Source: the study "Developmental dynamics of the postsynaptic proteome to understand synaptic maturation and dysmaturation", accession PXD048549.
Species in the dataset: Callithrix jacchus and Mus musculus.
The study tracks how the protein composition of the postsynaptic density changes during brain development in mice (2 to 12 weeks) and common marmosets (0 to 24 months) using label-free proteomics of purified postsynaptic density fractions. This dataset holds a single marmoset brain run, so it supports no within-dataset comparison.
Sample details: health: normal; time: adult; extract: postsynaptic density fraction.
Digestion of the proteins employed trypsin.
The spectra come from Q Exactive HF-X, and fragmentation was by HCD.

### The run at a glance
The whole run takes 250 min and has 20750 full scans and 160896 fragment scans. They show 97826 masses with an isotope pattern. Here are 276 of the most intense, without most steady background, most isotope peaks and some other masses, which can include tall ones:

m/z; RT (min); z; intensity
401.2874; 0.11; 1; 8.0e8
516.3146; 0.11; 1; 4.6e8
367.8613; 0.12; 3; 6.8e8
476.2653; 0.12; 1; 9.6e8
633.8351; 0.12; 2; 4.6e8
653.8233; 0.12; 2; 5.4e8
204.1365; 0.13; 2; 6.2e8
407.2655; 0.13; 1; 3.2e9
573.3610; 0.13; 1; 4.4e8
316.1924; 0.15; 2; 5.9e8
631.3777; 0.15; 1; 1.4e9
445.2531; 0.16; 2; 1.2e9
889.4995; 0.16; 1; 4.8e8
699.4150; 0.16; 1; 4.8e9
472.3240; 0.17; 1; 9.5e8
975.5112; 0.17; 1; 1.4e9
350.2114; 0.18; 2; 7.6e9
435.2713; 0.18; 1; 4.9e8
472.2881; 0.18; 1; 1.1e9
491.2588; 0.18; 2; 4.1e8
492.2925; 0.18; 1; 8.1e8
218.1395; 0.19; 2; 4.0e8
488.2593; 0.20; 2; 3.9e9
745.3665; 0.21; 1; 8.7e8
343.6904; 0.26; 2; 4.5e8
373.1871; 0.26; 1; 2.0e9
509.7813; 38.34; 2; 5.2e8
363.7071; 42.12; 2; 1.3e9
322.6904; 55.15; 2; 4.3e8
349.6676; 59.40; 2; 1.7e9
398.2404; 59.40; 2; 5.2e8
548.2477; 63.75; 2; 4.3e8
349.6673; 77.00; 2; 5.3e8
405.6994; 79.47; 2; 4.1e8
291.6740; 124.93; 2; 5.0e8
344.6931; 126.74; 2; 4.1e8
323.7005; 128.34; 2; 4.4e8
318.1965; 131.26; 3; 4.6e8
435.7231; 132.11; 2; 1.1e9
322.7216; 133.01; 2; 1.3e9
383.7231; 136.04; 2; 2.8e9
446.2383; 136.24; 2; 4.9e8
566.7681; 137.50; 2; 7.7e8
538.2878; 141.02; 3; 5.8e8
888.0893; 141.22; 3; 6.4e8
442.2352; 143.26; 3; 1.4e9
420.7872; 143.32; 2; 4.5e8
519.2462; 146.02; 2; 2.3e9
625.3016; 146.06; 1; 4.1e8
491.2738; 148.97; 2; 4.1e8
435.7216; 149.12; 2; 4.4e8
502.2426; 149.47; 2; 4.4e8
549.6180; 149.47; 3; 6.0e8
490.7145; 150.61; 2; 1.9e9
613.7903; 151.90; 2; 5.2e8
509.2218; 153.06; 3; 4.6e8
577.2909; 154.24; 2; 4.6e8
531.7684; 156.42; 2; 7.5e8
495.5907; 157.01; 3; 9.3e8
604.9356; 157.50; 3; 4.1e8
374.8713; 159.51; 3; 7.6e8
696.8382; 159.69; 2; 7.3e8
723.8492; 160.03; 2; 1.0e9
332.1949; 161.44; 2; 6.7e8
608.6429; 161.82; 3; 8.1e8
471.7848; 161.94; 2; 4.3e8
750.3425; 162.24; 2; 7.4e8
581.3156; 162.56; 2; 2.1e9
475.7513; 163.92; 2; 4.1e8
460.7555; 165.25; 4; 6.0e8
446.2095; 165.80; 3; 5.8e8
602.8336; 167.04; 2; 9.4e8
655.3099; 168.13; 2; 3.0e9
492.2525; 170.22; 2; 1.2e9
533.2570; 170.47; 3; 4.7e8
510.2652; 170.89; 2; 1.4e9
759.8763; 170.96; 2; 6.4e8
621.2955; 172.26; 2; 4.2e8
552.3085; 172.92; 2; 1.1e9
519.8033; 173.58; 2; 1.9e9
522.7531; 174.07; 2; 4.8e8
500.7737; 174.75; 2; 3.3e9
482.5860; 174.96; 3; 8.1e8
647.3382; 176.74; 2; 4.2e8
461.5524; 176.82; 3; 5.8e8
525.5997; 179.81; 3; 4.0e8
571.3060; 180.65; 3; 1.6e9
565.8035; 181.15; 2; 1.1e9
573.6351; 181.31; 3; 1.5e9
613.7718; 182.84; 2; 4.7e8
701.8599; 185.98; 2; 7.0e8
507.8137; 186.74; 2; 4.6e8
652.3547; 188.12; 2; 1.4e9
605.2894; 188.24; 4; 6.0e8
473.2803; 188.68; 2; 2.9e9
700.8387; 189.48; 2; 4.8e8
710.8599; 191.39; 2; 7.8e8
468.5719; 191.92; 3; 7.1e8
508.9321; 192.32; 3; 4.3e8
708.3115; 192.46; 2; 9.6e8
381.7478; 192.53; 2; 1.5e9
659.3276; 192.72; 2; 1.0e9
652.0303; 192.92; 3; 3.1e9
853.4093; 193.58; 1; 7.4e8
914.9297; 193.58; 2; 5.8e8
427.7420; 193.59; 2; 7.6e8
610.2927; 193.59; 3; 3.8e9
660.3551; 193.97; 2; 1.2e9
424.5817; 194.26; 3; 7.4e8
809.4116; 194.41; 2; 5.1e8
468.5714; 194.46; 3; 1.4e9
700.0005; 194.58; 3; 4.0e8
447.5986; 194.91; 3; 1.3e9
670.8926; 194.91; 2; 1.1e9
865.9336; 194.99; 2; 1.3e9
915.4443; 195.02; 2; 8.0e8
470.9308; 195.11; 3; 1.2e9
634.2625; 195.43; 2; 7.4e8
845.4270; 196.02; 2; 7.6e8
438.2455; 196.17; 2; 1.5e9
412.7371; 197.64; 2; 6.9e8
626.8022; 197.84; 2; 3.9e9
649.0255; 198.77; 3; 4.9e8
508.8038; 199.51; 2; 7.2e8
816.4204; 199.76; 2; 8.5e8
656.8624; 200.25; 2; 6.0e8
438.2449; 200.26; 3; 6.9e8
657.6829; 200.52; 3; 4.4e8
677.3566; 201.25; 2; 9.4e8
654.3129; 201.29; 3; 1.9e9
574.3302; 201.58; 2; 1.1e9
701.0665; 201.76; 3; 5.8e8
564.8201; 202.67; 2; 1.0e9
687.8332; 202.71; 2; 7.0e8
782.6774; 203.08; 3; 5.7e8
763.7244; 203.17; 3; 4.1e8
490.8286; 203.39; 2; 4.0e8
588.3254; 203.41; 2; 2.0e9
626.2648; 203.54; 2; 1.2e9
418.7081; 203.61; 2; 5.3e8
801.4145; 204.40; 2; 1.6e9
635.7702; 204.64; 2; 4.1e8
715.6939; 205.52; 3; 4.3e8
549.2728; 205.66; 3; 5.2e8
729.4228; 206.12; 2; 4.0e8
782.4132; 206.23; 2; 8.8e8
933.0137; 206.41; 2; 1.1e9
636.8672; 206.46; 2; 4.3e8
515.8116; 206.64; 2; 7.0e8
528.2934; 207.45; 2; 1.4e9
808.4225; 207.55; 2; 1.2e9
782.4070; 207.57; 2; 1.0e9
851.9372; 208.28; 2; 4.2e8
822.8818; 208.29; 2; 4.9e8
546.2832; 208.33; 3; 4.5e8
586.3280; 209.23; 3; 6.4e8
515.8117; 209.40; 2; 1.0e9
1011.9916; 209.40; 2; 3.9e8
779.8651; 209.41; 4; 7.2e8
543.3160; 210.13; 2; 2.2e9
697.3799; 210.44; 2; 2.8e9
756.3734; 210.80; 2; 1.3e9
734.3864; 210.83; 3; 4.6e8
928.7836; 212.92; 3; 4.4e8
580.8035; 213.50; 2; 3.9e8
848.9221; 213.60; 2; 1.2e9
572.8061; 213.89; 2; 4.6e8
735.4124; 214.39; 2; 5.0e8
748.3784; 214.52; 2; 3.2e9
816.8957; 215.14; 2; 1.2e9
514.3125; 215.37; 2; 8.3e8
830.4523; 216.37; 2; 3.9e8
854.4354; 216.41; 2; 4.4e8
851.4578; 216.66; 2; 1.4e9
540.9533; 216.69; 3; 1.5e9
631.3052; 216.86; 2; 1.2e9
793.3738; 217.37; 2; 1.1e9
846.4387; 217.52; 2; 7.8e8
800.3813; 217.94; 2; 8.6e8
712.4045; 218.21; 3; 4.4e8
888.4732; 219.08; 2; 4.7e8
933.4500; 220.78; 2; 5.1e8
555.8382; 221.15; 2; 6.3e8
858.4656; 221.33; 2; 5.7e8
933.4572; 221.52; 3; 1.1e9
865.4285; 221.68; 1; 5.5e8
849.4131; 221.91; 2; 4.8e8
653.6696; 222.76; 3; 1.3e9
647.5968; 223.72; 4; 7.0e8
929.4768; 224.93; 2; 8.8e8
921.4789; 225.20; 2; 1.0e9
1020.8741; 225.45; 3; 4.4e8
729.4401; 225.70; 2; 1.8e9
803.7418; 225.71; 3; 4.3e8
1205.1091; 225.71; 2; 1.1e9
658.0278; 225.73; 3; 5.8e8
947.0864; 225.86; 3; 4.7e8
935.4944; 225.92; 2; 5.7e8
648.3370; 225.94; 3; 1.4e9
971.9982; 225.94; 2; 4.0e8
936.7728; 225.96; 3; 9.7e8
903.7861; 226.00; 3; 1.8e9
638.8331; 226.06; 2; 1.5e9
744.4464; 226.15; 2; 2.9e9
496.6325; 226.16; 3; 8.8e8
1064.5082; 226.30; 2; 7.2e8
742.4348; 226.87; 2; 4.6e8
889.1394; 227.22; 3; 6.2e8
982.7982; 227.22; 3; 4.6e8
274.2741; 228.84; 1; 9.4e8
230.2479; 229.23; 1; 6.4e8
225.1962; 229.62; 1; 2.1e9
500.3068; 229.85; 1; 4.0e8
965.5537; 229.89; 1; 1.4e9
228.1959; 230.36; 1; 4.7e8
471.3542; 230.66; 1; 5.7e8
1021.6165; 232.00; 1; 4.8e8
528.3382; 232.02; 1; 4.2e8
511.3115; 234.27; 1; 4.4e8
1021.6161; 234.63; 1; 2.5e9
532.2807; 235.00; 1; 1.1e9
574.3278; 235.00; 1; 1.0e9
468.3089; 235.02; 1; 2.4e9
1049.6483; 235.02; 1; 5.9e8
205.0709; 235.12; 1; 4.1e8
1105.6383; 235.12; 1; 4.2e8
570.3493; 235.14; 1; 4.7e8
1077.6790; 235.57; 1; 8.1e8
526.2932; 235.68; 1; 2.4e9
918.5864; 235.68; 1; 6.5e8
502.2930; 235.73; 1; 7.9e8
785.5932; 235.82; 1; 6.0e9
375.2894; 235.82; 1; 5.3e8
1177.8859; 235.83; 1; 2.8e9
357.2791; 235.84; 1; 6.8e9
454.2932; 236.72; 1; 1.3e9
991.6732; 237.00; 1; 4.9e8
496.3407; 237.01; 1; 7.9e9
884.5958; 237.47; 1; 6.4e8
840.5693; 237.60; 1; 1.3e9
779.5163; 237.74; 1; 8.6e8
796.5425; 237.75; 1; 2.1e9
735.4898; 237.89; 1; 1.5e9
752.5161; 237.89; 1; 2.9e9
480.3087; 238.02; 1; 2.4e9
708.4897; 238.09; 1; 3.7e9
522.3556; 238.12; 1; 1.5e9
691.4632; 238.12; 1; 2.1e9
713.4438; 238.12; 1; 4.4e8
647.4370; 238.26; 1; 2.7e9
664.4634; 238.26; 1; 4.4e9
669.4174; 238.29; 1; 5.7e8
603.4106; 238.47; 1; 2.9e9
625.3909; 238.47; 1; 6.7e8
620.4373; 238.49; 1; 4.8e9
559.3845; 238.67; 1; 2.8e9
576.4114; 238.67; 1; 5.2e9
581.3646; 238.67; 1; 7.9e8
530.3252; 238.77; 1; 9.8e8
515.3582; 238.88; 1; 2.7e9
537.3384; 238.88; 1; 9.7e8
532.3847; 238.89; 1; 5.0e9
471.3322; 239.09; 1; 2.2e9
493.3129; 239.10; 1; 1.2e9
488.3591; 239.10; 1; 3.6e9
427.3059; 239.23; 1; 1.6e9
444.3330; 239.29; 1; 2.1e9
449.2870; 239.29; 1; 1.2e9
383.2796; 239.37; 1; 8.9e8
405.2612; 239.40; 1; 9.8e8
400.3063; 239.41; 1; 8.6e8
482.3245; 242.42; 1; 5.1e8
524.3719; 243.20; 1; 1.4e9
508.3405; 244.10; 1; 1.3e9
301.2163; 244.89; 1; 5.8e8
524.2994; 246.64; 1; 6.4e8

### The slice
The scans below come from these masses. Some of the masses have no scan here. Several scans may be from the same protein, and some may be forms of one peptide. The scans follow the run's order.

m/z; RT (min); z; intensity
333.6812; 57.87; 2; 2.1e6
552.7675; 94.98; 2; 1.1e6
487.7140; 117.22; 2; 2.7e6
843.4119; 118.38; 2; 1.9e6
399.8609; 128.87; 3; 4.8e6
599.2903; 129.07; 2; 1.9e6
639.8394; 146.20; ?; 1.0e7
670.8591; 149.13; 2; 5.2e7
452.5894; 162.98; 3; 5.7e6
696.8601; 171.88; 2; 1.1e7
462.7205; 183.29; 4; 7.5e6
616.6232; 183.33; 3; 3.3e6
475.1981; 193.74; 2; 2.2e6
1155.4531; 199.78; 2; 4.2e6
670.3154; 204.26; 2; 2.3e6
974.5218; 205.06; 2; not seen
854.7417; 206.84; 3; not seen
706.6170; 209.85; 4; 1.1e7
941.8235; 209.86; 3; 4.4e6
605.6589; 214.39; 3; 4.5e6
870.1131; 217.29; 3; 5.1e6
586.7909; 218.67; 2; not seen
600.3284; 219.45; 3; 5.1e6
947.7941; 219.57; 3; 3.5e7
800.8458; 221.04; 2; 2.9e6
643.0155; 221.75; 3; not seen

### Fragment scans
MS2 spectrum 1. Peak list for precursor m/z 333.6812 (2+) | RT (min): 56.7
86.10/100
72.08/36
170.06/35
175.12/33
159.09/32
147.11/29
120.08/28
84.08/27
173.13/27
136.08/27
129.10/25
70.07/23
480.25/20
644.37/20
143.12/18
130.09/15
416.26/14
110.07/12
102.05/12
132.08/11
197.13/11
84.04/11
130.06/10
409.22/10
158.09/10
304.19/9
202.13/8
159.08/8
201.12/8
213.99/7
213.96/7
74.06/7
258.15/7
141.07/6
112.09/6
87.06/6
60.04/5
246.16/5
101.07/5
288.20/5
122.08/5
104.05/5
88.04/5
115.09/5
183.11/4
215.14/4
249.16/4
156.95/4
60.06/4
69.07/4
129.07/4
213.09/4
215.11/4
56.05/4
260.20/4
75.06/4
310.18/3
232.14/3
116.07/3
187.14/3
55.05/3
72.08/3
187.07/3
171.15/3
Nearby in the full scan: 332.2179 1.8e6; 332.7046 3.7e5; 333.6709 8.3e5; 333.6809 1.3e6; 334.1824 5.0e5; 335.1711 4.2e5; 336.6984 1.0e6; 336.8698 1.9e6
Labelled peaks: none made
Assignment: no reliable match

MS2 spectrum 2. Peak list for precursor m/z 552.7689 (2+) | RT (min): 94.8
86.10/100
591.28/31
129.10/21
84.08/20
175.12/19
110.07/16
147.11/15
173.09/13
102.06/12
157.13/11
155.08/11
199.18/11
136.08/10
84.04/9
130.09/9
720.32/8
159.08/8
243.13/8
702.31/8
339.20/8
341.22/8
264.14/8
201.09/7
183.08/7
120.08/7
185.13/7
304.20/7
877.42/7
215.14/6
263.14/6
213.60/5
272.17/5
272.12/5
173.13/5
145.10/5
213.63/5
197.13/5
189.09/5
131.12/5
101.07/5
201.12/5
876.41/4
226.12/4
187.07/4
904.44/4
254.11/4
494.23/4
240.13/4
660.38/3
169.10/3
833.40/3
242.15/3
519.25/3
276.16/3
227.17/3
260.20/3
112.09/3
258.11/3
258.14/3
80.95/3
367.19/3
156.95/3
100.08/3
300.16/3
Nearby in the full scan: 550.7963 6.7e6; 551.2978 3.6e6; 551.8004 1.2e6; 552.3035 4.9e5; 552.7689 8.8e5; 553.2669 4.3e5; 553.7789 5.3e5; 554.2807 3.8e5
Labelled peaks: 84.04 (imm(E-H2O)); 84.08 (imm(K-NH3)); 86.10 (imm(L/I)); 102.06 (a1); 129.10 (y1-H2O); 130.09 (y1-NH3); 147.11 (y1); 157.13 (AL-CO internal); 173.09 (a2); 183.08 (b2-H2O); 185.13 (AL internal); 201.09 (b2); 215.14 (LE-CO internal); 243.13 (LE internal); 254.11 (b3-H2O); 258.14 (y2-H2O); 272.12 (b3); 276.16 (y2); 367.19 (b4-H2O); 494.23 (y4); 591.28 (y5); 702.31 (y6-H2O); 720.32 (y6); 833.40 (y7); 904.44 (y8)
Assignment: EAALEPSMEK
Assignment confidence: 0.90

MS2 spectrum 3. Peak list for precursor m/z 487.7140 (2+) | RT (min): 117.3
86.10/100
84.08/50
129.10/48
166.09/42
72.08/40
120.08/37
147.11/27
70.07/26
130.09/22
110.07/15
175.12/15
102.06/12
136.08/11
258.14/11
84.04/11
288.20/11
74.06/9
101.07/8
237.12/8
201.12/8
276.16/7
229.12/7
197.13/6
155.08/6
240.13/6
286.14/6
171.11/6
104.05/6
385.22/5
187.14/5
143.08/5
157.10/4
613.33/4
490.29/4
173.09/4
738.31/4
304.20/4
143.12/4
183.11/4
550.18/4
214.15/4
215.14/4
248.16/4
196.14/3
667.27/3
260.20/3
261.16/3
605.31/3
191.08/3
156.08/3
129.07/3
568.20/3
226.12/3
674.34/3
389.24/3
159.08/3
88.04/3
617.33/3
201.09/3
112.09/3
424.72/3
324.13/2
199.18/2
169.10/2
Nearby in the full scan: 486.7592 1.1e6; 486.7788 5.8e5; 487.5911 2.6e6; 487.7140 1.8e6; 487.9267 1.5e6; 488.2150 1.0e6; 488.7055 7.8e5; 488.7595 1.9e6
Labelled peaks: 72.08 (imm(V)); 84.04 (imm(E-H2O)); 88.04 (imm(D)); 102.06 (a1); 110.07 (imm(H)); 120.08 (imm(F)); 159.08 (a2); 166.09 (y1); 237.12 (y2); 286.14 (DVA internal); 324.13 (b3); 550.18 (b5-H2O); 568.20 (b5); 667.27 (b6); 738.31 (b7)
Assignment: EGHEDVAAF
Assignment confidence: 0.50

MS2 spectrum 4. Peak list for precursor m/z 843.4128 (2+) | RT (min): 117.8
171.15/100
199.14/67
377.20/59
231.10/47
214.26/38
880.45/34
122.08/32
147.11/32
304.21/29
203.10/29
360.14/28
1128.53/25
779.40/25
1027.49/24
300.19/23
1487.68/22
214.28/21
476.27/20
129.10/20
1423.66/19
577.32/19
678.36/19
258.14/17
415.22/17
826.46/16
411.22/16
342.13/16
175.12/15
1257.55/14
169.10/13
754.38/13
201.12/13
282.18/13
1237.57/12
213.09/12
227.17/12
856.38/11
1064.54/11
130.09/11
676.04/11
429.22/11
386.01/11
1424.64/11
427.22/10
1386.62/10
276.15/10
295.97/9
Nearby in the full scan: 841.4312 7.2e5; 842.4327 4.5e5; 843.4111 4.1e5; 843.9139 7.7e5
Labelled peaks: 129.10 (y1-H2O); 130.09 (y1-NH3); 147.11 (y1); 171.15 (a2); 199.14 (b2); 201.12 (VT internal); 203.10 (TT internal); 213.09 (TE-H2O internal); 231.10 (TE internal); 258.14 (y2-H2O); 276.15 (y2); 282.18 (b3-H2O); 300.19 (b3); 342.13 (TEE-H2O internal); 360.14 (TEE internal); 377.20 (y3); 411.22 (b4-H2O); 429.22 (b4); 476.27 (y4); 577.32 (y5); 678.36 (y6); 779.40 (y7); 880.45 (y8); 1027.49 (y9); 1064.54 (y10-CH4SO); 1128.53 (y10); 1257.55 (y11); 1386.62 (y12); 1487.68 (y13)
Assignment: VVTEETM[Oxidation]TTTTVTEK
Assignment confidence: 0.99

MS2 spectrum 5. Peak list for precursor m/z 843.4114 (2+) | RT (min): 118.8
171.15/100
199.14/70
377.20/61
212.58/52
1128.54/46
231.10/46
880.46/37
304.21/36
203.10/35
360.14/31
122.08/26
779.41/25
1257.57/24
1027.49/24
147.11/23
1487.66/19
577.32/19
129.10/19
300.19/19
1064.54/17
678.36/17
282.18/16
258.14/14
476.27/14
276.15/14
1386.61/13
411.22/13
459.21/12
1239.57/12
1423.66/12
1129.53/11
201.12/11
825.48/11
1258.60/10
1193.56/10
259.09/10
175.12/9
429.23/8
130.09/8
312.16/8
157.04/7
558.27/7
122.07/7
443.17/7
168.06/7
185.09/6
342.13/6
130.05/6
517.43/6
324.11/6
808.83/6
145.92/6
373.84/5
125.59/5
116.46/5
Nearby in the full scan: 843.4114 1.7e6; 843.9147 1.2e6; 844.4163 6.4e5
The same precursor as scan 4. Recurring here: that scan's y6, y7, y8, y9, y10, y11, y12 and y13.
Labelled peaks: 129.10 (y1-H2O); 130.09 (y1-NH3); 147.11 (y1); 171.15 (a2); 185.09 (TT-H2O internal); 199.14 (b2); 201.12 (VT internal); 203.10 (TT internal); 231.10 (TE internal); 258.14 (y2-H2O); 259.09 (EE internal); 276.15 (y2); 282.18 (b3-H2O); 300.19 (b3); 342.13 (TEE-H2O internal); 360.14 (TEE internal); 377.20 (y3); 411.22 (b4-H2O); 429.23 (b4); 459.21 (VTEE internal); 476.27 (y4); 558.27 (b5); 577.32 (y5); 678.36 (y6); 779.41 (y7); 880.46 (y8); 1027.49 (y9); 1064.54 (y10-CH4SO); 1128.54 (y10); 1239.57 (y11-H2O); 1257.57 (y11); 1386.61 (y12); 1487.66 (y13)
Assignment: VVTEETM[Oxidation]TTTTVTEK
Assignment confidence: 0.99

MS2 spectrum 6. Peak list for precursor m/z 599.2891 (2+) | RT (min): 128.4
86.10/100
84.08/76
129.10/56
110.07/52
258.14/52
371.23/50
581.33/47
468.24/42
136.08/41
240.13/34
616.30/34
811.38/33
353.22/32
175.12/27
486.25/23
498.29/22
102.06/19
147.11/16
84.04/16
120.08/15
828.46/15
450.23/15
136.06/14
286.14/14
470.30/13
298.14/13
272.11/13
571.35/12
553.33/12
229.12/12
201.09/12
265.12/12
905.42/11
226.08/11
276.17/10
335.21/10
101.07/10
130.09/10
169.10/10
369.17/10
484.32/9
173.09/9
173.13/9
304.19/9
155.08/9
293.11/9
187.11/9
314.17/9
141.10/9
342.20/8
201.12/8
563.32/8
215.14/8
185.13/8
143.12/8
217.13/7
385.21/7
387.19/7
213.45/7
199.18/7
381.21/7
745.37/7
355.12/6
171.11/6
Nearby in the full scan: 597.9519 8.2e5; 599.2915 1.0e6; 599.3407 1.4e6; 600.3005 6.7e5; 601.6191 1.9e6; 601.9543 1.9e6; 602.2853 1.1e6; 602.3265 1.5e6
Labelled peaks: 86.10 (imm(L/I)); 110.07 (imm(H)); 175.12 (y1); 258.14 (a3); 286.14 (b3); 369.17 (b4-H2O); 387.19 (b4); 811.38 (y7)
Assignment: DGLTPLHC[Carboxymethyl]GAR
Assignment confidence: 0.85

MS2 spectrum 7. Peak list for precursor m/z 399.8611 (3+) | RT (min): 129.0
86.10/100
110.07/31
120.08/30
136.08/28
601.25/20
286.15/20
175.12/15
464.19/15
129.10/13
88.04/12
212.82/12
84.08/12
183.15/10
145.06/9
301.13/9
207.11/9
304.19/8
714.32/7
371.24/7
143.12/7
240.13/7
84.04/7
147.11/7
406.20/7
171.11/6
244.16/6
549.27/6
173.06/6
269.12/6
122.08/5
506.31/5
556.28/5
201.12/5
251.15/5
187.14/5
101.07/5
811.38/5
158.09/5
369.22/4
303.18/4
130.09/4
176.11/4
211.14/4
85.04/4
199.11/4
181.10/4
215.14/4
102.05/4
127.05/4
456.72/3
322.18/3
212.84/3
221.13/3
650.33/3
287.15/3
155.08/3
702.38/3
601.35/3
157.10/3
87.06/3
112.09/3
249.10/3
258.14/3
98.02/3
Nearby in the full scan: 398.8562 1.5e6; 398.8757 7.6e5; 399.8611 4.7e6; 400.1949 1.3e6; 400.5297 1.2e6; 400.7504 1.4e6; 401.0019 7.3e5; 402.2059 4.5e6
Labelled peaks: 86.10 (imm(L/I)); 88.04 (a1); 110.07 (imm(H)); 112.09 (imm(R-NH3)); 143.12 (GL-CO internal); 145.06 (a2); 158.09 (y1-NH3); 171.11 (GL internal); 173.06 (b2); 175.12 (y1); 181.10 (TP-H2O internal); 183.15 (PL-CO internal); 187.14 (LT-CO internal); 199.11 (TP internal); 211.14 (PL internal); 215.14 (LT internal); 251.15 (LH internal); 258.14 (a3); 286.15 (y3-NH3); 301.13 (y5^2); 303.18 (y3); 406.20 (y7^2); 456.72 (y8^2); 464.19 (y4); 601.25 (y5); 811.38 (y7)
Assignment: DGLTPLHC[Carboxymethyl]GAR
Assignment confidence: 0.99

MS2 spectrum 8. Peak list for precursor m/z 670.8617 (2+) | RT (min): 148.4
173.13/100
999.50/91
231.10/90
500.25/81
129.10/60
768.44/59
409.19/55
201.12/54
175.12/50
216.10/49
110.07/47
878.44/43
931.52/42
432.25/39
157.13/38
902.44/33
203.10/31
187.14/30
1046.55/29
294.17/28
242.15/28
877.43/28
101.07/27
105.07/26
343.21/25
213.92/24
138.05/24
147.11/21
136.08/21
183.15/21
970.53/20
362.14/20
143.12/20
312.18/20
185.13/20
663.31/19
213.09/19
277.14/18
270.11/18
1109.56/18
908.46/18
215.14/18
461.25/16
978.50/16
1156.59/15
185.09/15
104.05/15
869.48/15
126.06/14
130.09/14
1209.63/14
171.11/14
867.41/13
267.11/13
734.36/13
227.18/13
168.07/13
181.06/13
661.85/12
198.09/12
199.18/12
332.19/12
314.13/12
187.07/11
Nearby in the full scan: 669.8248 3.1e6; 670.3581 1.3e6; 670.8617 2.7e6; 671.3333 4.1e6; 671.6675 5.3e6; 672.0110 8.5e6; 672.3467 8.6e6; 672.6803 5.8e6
Labelled peaks: none made
Assignment: not identified

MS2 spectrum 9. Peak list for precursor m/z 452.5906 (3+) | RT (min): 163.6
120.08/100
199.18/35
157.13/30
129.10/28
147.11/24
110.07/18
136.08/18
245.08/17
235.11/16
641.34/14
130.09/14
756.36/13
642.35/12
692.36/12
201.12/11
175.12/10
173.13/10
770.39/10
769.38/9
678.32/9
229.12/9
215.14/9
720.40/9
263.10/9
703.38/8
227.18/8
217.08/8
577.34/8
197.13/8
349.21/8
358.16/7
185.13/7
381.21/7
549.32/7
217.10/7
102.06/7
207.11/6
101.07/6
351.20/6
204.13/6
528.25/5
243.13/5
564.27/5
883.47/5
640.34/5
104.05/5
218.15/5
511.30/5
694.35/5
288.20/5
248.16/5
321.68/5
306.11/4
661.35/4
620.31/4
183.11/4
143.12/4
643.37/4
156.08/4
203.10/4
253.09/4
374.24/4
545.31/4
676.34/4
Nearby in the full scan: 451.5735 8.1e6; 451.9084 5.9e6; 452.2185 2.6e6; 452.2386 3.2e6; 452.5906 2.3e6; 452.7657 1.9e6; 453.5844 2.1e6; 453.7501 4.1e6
Labelled peaks: 110.07 (imm(H)); 129.10 (y1-H2O); 130.09 (y1-NH3); 147.11 (y1); 199.18 (a2); 227.18 (b2); 248.16 (y2); 349.21 (y3); 549.32 (y5); 676.34 (b7-H2O); 694.35 (b7)
Assignment: LLDHGASLSITTK
Assignment confidence: 0.90

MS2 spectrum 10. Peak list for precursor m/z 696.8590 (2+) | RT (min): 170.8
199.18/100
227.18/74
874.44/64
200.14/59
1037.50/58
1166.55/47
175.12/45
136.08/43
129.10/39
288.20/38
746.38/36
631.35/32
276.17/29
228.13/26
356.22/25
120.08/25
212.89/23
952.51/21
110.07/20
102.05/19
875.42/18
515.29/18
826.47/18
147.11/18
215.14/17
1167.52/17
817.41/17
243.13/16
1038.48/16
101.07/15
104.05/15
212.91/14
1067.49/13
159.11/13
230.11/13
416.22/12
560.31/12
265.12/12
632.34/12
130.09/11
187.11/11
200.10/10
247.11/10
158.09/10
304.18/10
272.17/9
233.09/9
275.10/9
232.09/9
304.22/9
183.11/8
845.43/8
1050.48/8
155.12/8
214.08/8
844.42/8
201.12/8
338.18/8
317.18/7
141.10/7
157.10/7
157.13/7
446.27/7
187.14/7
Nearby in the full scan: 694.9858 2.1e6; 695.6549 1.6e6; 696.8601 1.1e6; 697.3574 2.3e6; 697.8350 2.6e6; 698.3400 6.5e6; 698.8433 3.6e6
Labelled peaks: 102.05 (imm(E)); 136.08 (imm(Y)); 158.09 (y1-NH3); 175.12 (y1); 183.11 (VT-H2O internal); 199.18 (a2); 201.12 (VT internal); 215.14 (LE-CO internal); 227.18 (b2); 243.13 (LE internal); 276.17 (y2); 356.22 (b3); 446.27 (y4); 560.31 (y5); 631.35 (y6); 746.38 (y7); 817.41 (y8); 874.44 (y9); 1037.50 (y10); 1166.55 (y11)
Assignment: LLEYGADANAVTR
Assignment confidence: 0.99

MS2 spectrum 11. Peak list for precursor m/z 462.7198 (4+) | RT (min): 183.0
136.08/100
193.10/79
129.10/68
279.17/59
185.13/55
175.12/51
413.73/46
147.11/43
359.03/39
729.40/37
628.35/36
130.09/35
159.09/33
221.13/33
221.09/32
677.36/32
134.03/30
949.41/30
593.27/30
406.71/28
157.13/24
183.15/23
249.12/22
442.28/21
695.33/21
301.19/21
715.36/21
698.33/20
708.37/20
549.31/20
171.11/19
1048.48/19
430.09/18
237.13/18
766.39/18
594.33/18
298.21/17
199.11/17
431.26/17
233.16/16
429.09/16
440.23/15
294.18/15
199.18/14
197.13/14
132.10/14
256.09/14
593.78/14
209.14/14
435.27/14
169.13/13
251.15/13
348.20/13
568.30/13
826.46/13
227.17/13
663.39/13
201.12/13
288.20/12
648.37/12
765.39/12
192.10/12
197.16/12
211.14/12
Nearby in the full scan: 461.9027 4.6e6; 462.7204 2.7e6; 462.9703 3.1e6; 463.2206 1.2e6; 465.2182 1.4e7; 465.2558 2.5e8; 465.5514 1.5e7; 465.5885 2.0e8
Labelled peaks: 129.10 (y1-H2O); 130.09 (y1-NH3); 136.08 (imm(Y)); 147.11 (y1); 431.26 (y4); 593.27 (y10^2); 594.33 (y5); 698.33 (y12^2); 949.41 (y8); 1048.48 (y9)
Assignment: MGYTPLHVGC[Carboxymethyl]HYGNIK
Assignment confidence: 0.90

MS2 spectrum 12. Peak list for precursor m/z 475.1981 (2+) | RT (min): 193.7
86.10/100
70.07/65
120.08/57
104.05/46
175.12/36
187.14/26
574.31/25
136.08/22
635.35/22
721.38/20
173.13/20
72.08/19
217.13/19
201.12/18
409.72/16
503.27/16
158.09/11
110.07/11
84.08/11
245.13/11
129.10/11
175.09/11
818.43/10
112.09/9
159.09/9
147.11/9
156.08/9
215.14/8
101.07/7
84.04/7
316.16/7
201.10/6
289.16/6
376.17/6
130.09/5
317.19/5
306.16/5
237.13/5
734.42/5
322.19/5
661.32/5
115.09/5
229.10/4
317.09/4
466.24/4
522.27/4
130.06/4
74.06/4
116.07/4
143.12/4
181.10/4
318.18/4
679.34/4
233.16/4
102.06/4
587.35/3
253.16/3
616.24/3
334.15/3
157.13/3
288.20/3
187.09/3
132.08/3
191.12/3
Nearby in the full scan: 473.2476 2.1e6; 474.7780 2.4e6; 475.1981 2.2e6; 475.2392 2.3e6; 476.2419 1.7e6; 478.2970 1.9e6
Labelled peaks: none made
Assignment: unidentified

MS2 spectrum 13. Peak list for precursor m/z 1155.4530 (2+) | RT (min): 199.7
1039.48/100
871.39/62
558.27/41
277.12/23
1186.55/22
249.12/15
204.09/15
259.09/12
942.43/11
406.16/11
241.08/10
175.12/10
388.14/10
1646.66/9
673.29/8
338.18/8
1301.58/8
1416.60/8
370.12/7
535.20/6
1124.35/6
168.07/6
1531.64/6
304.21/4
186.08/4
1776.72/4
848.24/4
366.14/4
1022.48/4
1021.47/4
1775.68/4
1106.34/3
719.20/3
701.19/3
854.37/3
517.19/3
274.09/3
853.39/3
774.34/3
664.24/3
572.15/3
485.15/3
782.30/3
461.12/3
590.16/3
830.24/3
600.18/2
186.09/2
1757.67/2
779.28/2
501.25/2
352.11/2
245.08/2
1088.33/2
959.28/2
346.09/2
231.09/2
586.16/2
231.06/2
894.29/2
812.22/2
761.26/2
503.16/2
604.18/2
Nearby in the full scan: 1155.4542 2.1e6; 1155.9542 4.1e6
Labelled peaks: 175.12 (y1); 231.06 (DD internal); 231.09 (EE-CO internal); 241.08 (EE-H2O internal); 245.08 (ED internal); 249.12 (a2); 259.09 (EE internal); 277.12 (b2); 338.18 (y2); 346.09 (DDD internal); 370.12 (EEE-H2O internal); 388.14 (EEE internal); 406.16 (b3); 461.12 (DDDD internal); 501.25 (y3); 503.16 (EEED internal); 517.19 (b4-H2O); 535.20 (b4); 558.27 (y4); 664.24 (b5); 673.29 (y5); 761.26 (b6-H2O); 774.34 (y6); 779.28 (b6); 853.39 (y7-H2O); 854.37 (y7-NH3); 871.39 (y7); 894.29 (b7); 942.43 (y8); 1021.47 (y9-H2O); 1022.48 (y9-H2O+i); 1039.48 (y9); 1106.34 (b9-H2O); 1124.35 (b9); 1186.55 (y10); 1301.58 (y11); 1416.60 (y12); 1531.64 (y13); 1646.66 (y14); 1757.67 (y15-H2O); 1775.68 (y15)
Assignment: FEEEEDDDDFPAPTDGYYR
Assignment confidence: 0.99

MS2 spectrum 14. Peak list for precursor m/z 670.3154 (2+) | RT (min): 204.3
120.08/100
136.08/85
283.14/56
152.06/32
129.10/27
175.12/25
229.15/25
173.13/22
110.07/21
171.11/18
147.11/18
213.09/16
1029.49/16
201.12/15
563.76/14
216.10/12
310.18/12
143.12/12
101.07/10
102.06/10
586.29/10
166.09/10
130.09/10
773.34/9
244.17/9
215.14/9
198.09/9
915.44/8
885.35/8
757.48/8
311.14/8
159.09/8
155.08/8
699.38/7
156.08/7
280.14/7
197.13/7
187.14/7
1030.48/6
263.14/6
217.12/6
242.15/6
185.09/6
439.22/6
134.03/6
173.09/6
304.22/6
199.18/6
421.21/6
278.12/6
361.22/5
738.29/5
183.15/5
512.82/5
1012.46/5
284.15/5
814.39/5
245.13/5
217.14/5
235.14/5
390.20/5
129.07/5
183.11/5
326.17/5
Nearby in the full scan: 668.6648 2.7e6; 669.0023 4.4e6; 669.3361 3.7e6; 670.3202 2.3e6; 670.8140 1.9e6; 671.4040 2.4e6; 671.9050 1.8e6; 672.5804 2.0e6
Labelled peaks: 102.06 (imm(E)); 120.08 (imm(F)); 129.10 (y1-H2O); 130.09 (y1-NH3); 136.08 (imm(Y)); 147.11 (y1); 198.09 (NT-H2O internal); 216.10 (NT internal); 283.14 (a2); 310.18 (y2); 311.14 (b2); 390.20 (LFE internal); 421.21 (y3-H2O); 439.22 (y3); 586.29 (y4); 699.38 (y5); 814.39 (y6); 915.44 (y7); 1029.49 (y8)
Assignment: FYNTDLFEYK
Assignment confidence: 0.99

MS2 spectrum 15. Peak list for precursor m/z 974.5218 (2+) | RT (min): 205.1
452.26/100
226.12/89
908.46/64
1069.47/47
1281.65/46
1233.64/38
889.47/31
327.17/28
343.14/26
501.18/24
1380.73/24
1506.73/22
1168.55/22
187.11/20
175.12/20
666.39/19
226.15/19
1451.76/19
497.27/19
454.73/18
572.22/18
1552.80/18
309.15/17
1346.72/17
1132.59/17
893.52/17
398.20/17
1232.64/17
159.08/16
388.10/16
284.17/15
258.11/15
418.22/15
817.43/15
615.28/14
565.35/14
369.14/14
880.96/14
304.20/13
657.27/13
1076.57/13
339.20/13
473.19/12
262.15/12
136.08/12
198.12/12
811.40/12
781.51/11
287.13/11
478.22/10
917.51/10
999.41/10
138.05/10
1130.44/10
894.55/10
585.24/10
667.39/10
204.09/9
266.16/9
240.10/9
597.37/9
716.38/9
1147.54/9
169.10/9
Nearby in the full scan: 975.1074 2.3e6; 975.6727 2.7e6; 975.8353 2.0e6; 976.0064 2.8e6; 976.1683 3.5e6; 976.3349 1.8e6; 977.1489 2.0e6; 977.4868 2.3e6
Labelled peaks: 266.16 (y2-H2O); 284.17 (y2); 309.15 (PQT-H2O internal); 327.17 (PQT internal); 339.20 (LPQ internal); 398.20 (PQTA internal); 452.26 (y4); 497.27 (b5); 565.35 (y5); 666.39 (y6); 667.39 (b7); 880.96 (y16-NH3^2); 889.47 (y16^2); 893.52 (y8); 1281.65 (y11); 1380.73 (y12); 1451.76 (y13); 1552.80 (y14)
Assignment: GLPQTAVC[Carboxymethyl]NLNITLPAHK
Assignment confidence: 0.99

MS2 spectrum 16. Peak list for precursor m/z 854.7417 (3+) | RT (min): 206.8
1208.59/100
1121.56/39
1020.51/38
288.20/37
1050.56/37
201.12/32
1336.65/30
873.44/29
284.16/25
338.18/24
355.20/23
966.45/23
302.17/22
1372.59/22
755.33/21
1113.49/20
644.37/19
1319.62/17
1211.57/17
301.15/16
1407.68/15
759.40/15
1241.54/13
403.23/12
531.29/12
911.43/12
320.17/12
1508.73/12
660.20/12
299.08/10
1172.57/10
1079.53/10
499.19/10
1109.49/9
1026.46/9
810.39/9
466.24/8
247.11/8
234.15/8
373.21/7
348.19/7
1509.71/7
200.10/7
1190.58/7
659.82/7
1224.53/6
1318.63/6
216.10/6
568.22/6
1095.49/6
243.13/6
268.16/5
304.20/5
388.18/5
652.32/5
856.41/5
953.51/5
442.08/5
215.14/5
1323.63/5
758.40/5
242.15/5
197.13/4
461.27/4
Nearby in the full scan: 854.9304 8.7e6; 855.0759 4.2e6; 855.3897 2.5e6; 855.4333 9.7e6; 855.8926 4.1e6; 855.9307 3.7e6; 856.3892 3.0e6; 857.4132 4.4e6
Labelled peaks: 197.13 (b2-H2O); 215.14 (b2); 466.24 (y3); 652.32 (y4); 810.39 (y6); 911.43 (y7); 966.45 (b8); 1026.46 (y8); 1079.53 (b9); 1095.49 (y9-H2O); 1113.49 (y9); 1190.58 (b10-H2O); 1208.59 (b10); 1224.53 (y10-NH3); 1241.54 (y10)
Assignment: TIHQEDELIEIQSDTGTWYQR
Assignment confidence: 0.98

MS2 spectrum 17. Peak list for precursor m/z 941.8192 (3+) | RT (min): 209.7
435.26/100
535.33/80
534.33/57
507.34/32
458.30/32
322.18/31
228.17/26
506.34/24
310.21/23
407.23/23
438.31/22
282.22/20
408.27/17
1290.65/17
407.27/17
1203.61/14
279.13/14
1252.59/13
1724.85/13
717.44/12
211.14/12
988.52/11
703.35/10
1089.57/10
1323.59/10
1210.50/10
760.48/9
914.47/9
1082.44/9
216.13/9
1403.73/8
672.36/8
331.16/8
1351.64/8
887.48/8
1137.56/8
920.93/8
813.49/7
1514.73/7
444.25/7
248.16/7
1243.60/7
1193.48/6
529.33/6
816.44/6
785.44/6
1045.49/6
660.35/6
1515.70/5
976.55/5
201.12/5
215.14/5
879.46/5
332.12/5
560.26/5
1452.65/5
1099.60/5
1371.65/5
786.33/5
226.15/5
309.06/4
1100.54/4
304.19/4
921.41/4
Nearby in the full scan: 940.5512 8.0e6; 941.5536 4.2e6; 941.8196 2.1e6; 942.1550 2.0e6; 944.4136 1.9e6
Labelled peaks: 216.13 (b2); 248.16 (y2); 331.16 (b3); 444.25 (b4); 458.30 (y4); 529.33 (y5); 672.36 (b6); 785.44 (b7); 813.49 (y8); 914.47 (b8); 976.55 (y9); 1099.60 (b10); 1137.56 (y10); 1252.59 (y11); 1351.64 (y12); 1514.73 (y13); 1724.85 (y15)
Assignment: SKDIEVLEGKPIYVDC[Carboxymethyl]YGNLAPLTK
Assignment confidence: 0.99

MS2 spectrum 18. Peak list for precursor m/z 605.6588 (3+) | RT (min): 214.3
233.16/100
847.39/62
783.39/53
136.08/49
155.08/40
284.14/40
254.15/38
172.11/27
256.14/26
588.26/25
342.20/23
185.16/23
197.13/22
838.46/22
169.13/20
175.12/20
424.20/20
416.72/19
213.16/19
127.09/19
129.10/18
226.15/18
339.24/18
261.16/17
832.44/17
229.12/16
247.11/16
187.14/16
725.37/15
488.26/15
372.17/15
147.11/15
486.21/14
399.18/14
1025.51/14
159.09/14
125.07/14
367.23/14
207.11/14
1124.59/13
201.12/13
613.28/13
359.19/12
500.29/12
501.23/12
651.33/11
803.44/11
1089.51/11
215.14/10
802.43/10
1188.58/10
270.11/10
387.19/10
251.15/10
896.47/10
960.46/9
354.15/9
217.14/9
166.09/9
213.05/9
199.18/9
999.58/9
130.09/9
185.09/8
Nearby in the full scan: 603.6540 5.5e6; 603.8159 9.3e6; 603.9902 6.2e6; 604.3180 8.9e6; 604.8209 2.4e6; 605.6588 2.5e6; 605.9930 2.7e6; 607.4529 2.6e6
Labelled peaks: 175.12 (y1); 233.16 (a2); 254.15 (GPV internal); 261.16 (b2); 342.20 (IVE internal); 367.23 (IGPV internal); 424.20 (y7^2); 613.28 (y5); 651.33 (y11^2); 783.39 (y7-CH4SO); 847.39 (y7); 896.47 (y8-CH4SO); 960.46 (y8); 1025.51 (y9-CH4SO); 1089.51 (y9); 1124.59 (y10-CH4SO); 1188.58 (y10)
Assignment: FIGPVIVEIPHFGSM[Oxidation]R
Assignment confidence: 0.50
Next best: FLGPVIVEIPHFGSM[Oxidation]R (0.50)
Mass alone cannot separate the I and L versions.

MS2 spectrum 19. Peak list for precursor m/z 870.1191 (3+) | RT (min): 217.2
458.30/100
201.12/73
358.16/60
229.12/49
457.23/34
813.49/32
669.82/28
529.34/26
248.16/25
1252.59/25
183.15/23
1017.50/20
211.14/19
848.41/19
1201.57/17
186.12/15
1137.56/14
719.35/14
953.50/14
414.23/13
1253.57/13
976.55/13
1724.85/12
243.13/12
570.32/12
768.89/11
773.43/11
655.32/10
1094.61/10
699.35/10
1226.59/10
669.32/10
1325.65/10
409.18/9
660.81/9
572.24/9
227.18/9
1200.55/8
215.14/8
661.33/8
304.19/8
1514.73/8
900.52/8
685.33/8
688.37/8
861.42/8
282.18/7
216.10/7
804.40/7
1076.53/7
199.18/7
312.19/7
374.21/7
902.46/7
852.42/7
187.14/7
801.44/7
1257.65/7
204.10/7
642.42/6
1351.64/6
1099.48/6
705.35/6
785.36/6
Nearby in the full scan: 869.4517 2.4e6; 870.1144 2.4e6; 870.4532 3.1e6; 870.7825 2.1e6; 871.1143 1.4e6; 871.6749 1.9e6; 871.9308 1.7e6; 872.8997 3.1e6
Against scan 17, the neutral mass is about 215.10 Da lighter. Shared peaks include scan 17's y5, y8, y9, y10, y11, y12, y13 and y15.
Labelled peaks: 183.15 (PI-CO internal); 186.12 (GK internal); 187.14 (LT-CO internal); 201.12 (a2); 211.14 (PI internal); 215.14 (LT internal); 229.12 (b2); 243.13 (IE internal); 248.16 (y2); 282.18 (LAP internal); 312.19 (PLT internal); 358.16 (b3); 374.21 (PIY internal); 457.23 (b4); 458.30 (y4); 529.34 (y5); 570.32 (b5); 642.42 (y6); 699.35 (b6); 813.49 (y8); 976.55 (y9); 1094.61 (b10); 1137.56 (y10); 1252.59 (y11); 1351.64 (y12); 1514.73 (y13); 1724.85 (y15)
Assignment: DIEVLEGKPIYVDC[Carboxymethyl]YGNLAPLTK
Assignment confidence: 0.90

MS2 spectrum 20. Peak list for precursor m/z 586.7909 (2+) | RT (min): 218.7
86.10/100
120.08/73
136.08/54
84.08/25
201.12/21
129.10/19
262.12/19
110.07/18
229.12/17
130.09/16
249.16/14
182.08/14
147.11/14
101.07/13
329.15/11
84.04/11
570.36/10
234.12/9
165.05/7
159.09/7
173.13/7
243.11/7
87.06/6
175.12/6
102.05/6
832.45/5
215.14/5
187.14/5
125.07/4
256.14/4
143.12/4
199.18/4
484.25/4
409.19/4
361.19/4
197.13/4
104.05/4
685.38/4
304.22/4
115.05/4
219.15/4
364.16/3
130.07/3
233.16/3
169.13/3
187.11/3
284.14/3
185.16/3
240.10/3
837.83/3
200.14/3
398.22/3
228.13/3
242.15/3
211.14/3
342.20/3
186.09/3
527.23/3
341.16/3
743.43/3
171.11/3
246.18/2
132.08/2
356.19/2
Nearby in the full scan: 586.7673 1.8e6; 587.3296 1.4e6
Labelled peaks: 84.04 (imm(Q-NH3)); 86.10 (imm(L/I)); 87.06 (a2); 101.07 (imm(Q)); 115.05 (b2); 120.08 (imm(F)); 136.08 (imm(Y)); 182.08 (y1); 186.09 (GQ internal); 234.12 (FN-CO internal); 242.15 (QL internal); 243.11 (b3); 262.12 (FN internal); 329.15 (y2); 361.19 (VFN internal); 484.25 (b5)
Assignment: GGQQLVFNFY
Assignment confidence: 0.50

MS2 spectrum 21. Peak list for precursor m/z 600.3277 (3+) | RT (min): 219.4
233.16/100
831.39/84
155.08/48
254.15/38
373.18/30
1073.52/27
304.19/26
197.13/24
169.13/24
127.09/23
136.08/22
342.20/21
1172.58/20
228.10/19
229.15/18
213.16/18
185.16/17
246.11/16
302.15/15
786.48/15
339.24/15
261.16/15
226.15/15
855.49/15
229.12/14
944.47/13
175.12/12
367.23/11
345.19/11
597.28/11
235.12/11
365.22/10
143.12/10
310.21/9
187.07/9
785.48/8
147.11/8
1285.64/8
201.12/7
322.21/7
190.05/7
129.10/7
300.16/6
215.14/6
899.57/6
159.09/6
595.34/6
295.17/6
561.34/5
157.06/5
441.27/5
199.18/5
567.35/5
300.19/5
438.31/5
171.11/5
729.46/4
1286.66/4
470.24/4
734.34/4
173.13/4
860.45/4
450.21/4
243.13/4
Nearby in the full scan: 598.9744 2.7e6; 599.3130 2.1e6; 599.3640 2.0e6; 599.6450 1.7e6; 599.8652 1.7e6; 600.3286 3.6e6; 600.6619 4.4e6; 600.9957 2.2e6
Labelled peaks: 175.12 (y1); 233.16 (a2); 254.15 (GPV internal); 261.16 (b2); 310.21 (PVI internal); 342.20 (IVE internal); 367.23 (IGPV internal); 441.27 (VIVE internal); 450.21 (y4); 597.28 (y5); 734.34 (y6); 831.39 (y7); 855.49 (b8); 944.47 (y8); 1073.52 (y9); 1172.58 (y10)
Assignment: FIGPVIVEIPHFGSMR
Assignment confidence: 0.50
Next best: FLGPVIVEIPHFGSMR (0.50)
Mass alone cannot separate the I and L versions.

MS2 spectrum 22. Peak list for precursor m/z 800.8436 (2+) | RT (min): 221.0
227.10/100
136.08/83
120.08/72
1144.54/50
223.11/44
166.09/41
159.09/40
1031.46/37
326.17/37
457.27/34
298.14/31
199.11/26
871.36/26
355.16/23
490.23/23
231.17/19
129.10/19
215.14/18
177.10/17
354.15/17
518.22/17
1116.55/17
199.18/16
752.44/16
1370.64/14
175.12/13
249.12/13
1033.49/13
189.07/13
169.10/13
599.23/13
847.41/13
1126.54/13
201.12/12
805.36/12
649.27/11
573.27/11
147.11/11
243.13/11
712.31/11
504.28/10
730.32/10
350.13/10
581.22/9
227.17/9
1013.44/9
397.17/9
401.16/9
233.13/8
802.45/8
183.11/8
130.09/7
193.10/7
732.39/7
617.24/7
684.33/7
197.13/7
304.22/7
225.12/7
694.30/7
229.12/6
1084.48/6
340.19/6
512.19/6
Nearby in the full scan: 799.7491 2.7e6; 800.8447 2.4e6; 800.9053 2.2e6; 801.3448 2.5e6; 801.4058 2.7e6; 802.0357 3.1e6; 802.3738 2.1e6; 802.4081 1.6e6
Labelled peaks: 120.08 (imm(F)); 136.08 (imm(Y)); 166.09 (y1); 215.14 (a2); 223.11 (y2); 225.12 (b2-H2O); 243.13 (b2); 298.14 (PAE internal); 350.13 (EGY internal); 354.15 (y3); 355.16 (PAEG internal); 397.17 (b4-H2O); 401.16 (LGDD internal); 512.19 (b5-H2O); 518.22 (PAEGY internal); 599.23 (b6-H2O); 617.24 (b6); 649.27 (PAEGYM internal); 712.31 (b7-H2O); 730.32 (b7); 871.36 (y8); 1084.48 (b11)
Assignment: ELGDDSLPAEGYMGF
Assignment confidence: 0.99

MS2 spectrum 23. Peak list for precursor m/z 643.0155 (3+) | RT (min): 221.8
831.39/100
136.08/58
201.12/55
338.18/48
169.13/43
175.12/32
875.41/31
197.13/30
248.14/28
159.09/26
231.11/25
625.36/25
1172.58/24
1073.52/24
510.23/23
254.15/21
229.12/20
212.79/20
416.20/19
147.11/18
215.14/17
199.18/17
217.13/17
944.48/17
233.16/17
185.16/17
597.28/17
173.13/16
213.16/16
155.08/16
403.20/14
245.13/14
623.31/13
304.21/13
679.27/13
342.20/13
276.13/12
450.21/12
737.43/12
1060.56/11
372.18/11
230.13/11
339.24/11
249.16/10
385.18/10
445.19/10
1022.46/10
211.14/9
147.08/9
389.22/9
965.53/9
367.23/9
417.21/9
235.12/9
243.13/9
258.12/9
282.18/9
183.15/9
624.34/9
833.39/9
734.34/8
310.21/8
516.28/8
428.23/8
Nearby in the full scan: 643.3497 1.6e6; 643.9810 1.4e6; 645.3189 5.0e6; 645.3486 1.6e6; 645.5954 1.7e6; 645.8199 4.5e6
Labelled peaks: 175.12 (y1); 248.14 (a2); 254.15 (GPV internal); 258.12 (b2-H2O); 276.13 (b2); 310.21 (PVI internal); 342.20 (IVE internal); 367.23 (LGPV internal); 372.18 (b3-NH3); 389.22 (b3); 416.20 (y7^2); 428.23 (b4-H2O); 450.21 (y4); 597.28 (y5); 624.34 (b6-H2O); 734.34 (y6); 737.43 (b7-H2O); 831.39 (y7); 944.48 (y8); 965.53 (b9-H2O); 1073.52 (y9); 1172.58 (y10)
Assignment: QFLGPVIVEIPHFGSMR
Assignment confidence: 0.99

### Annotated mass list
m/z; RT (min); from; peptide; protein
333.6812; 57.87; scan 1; unlabelled; -
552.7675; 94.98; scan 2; EAALEPSMEK; Ghitm
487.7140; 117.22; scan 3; EGHEDVAAF (only a guess); ANK3, if the peptide is right
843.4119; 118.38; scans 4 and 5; VVTEETM[Oxidation]TTTTVTEK; ANK3
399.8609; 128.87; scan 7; DGLTPLHC[Carboxymethyl]GAR; ANK3
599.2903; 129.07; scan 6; DGLTPLHC[Carboxymethyl]GAR; ANK3
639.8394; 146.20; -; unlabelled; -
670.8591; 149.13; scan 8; unlabelled; -
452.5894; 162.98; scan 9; LLDHGASLSITTK; ANK3
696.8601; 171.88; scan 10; LLEYGADANAVTR; ANK3
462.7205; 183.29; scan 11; MGYTPLHVGC[Carboxymethyl]HYGNIK; ANK3
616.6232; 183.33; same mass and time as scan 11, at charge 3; MGYTPLHVGC[Carboxymethyl]HYGNIK; ANK3
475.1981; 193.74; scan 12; unlabelled; -
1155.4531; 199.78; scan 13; FEEEEDDDDFPAPTDGYYR; SV2A
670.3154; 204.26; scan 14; FYNTDLFEYK; SV2A
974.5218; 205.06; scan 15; GLPQTAVC[Carboxymethyl]NLNITLPAHK; ANK3
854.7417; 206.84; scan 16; TIHQEDELIEIQSDTGTWYQR; SV2A
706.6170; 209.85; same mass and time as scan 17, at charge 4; SKDIEVLEGKPIYVDC[Carboxymethyl]YGNLAPLTK; ANK3
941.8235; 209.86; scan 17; SKDIEVLEGKPIYVDC[Carboxymethyl]YGNLAPLTK; ANK3
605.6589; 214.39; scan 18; FIGPVIVEIPHFGSM[Oxidation]R (I or L uncertain); ANK3
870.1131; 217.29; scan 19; DIEVLEGKPIYVDC[Carboxymethyl]YGNLAPLTK; ANK3
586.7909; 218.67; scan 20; GGQQLVFNFY (uncertain); ANK3, if the peptide is right
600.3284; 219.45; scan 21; FIGPVIVEIPHFGSMR (I or L uncertain); ANK3
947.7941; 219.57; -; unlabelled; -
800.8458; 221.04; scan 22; ELGDDSLPAEGYMGF; ANK3
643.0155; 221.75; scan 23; QFLGPVIVEIPHFGSMR; ANK3

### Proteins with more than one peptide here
- Scans 4, 5, 6, 7, 9, 10, 11, 15, 17, 18, 19, 21, 22 and 23: 11 peptides of Ankyrin 3 (ANK3, F7D3K5). These scans cover residues 308-318, 559-571, 658-670, 737-752, 825-839, 899-913, 1062-1078, 1361-1385 and 1430-1447 of its 4382 residues. Scans 3 and 20 may belong here too.
- Scans 13, 14 and 16: 3 peptides of Synaptic vesicle glycoprotein 2A (SV2A, U3F8G9). These scans cover residues 49-67, 399-419 and 559-568 of its 745 residues.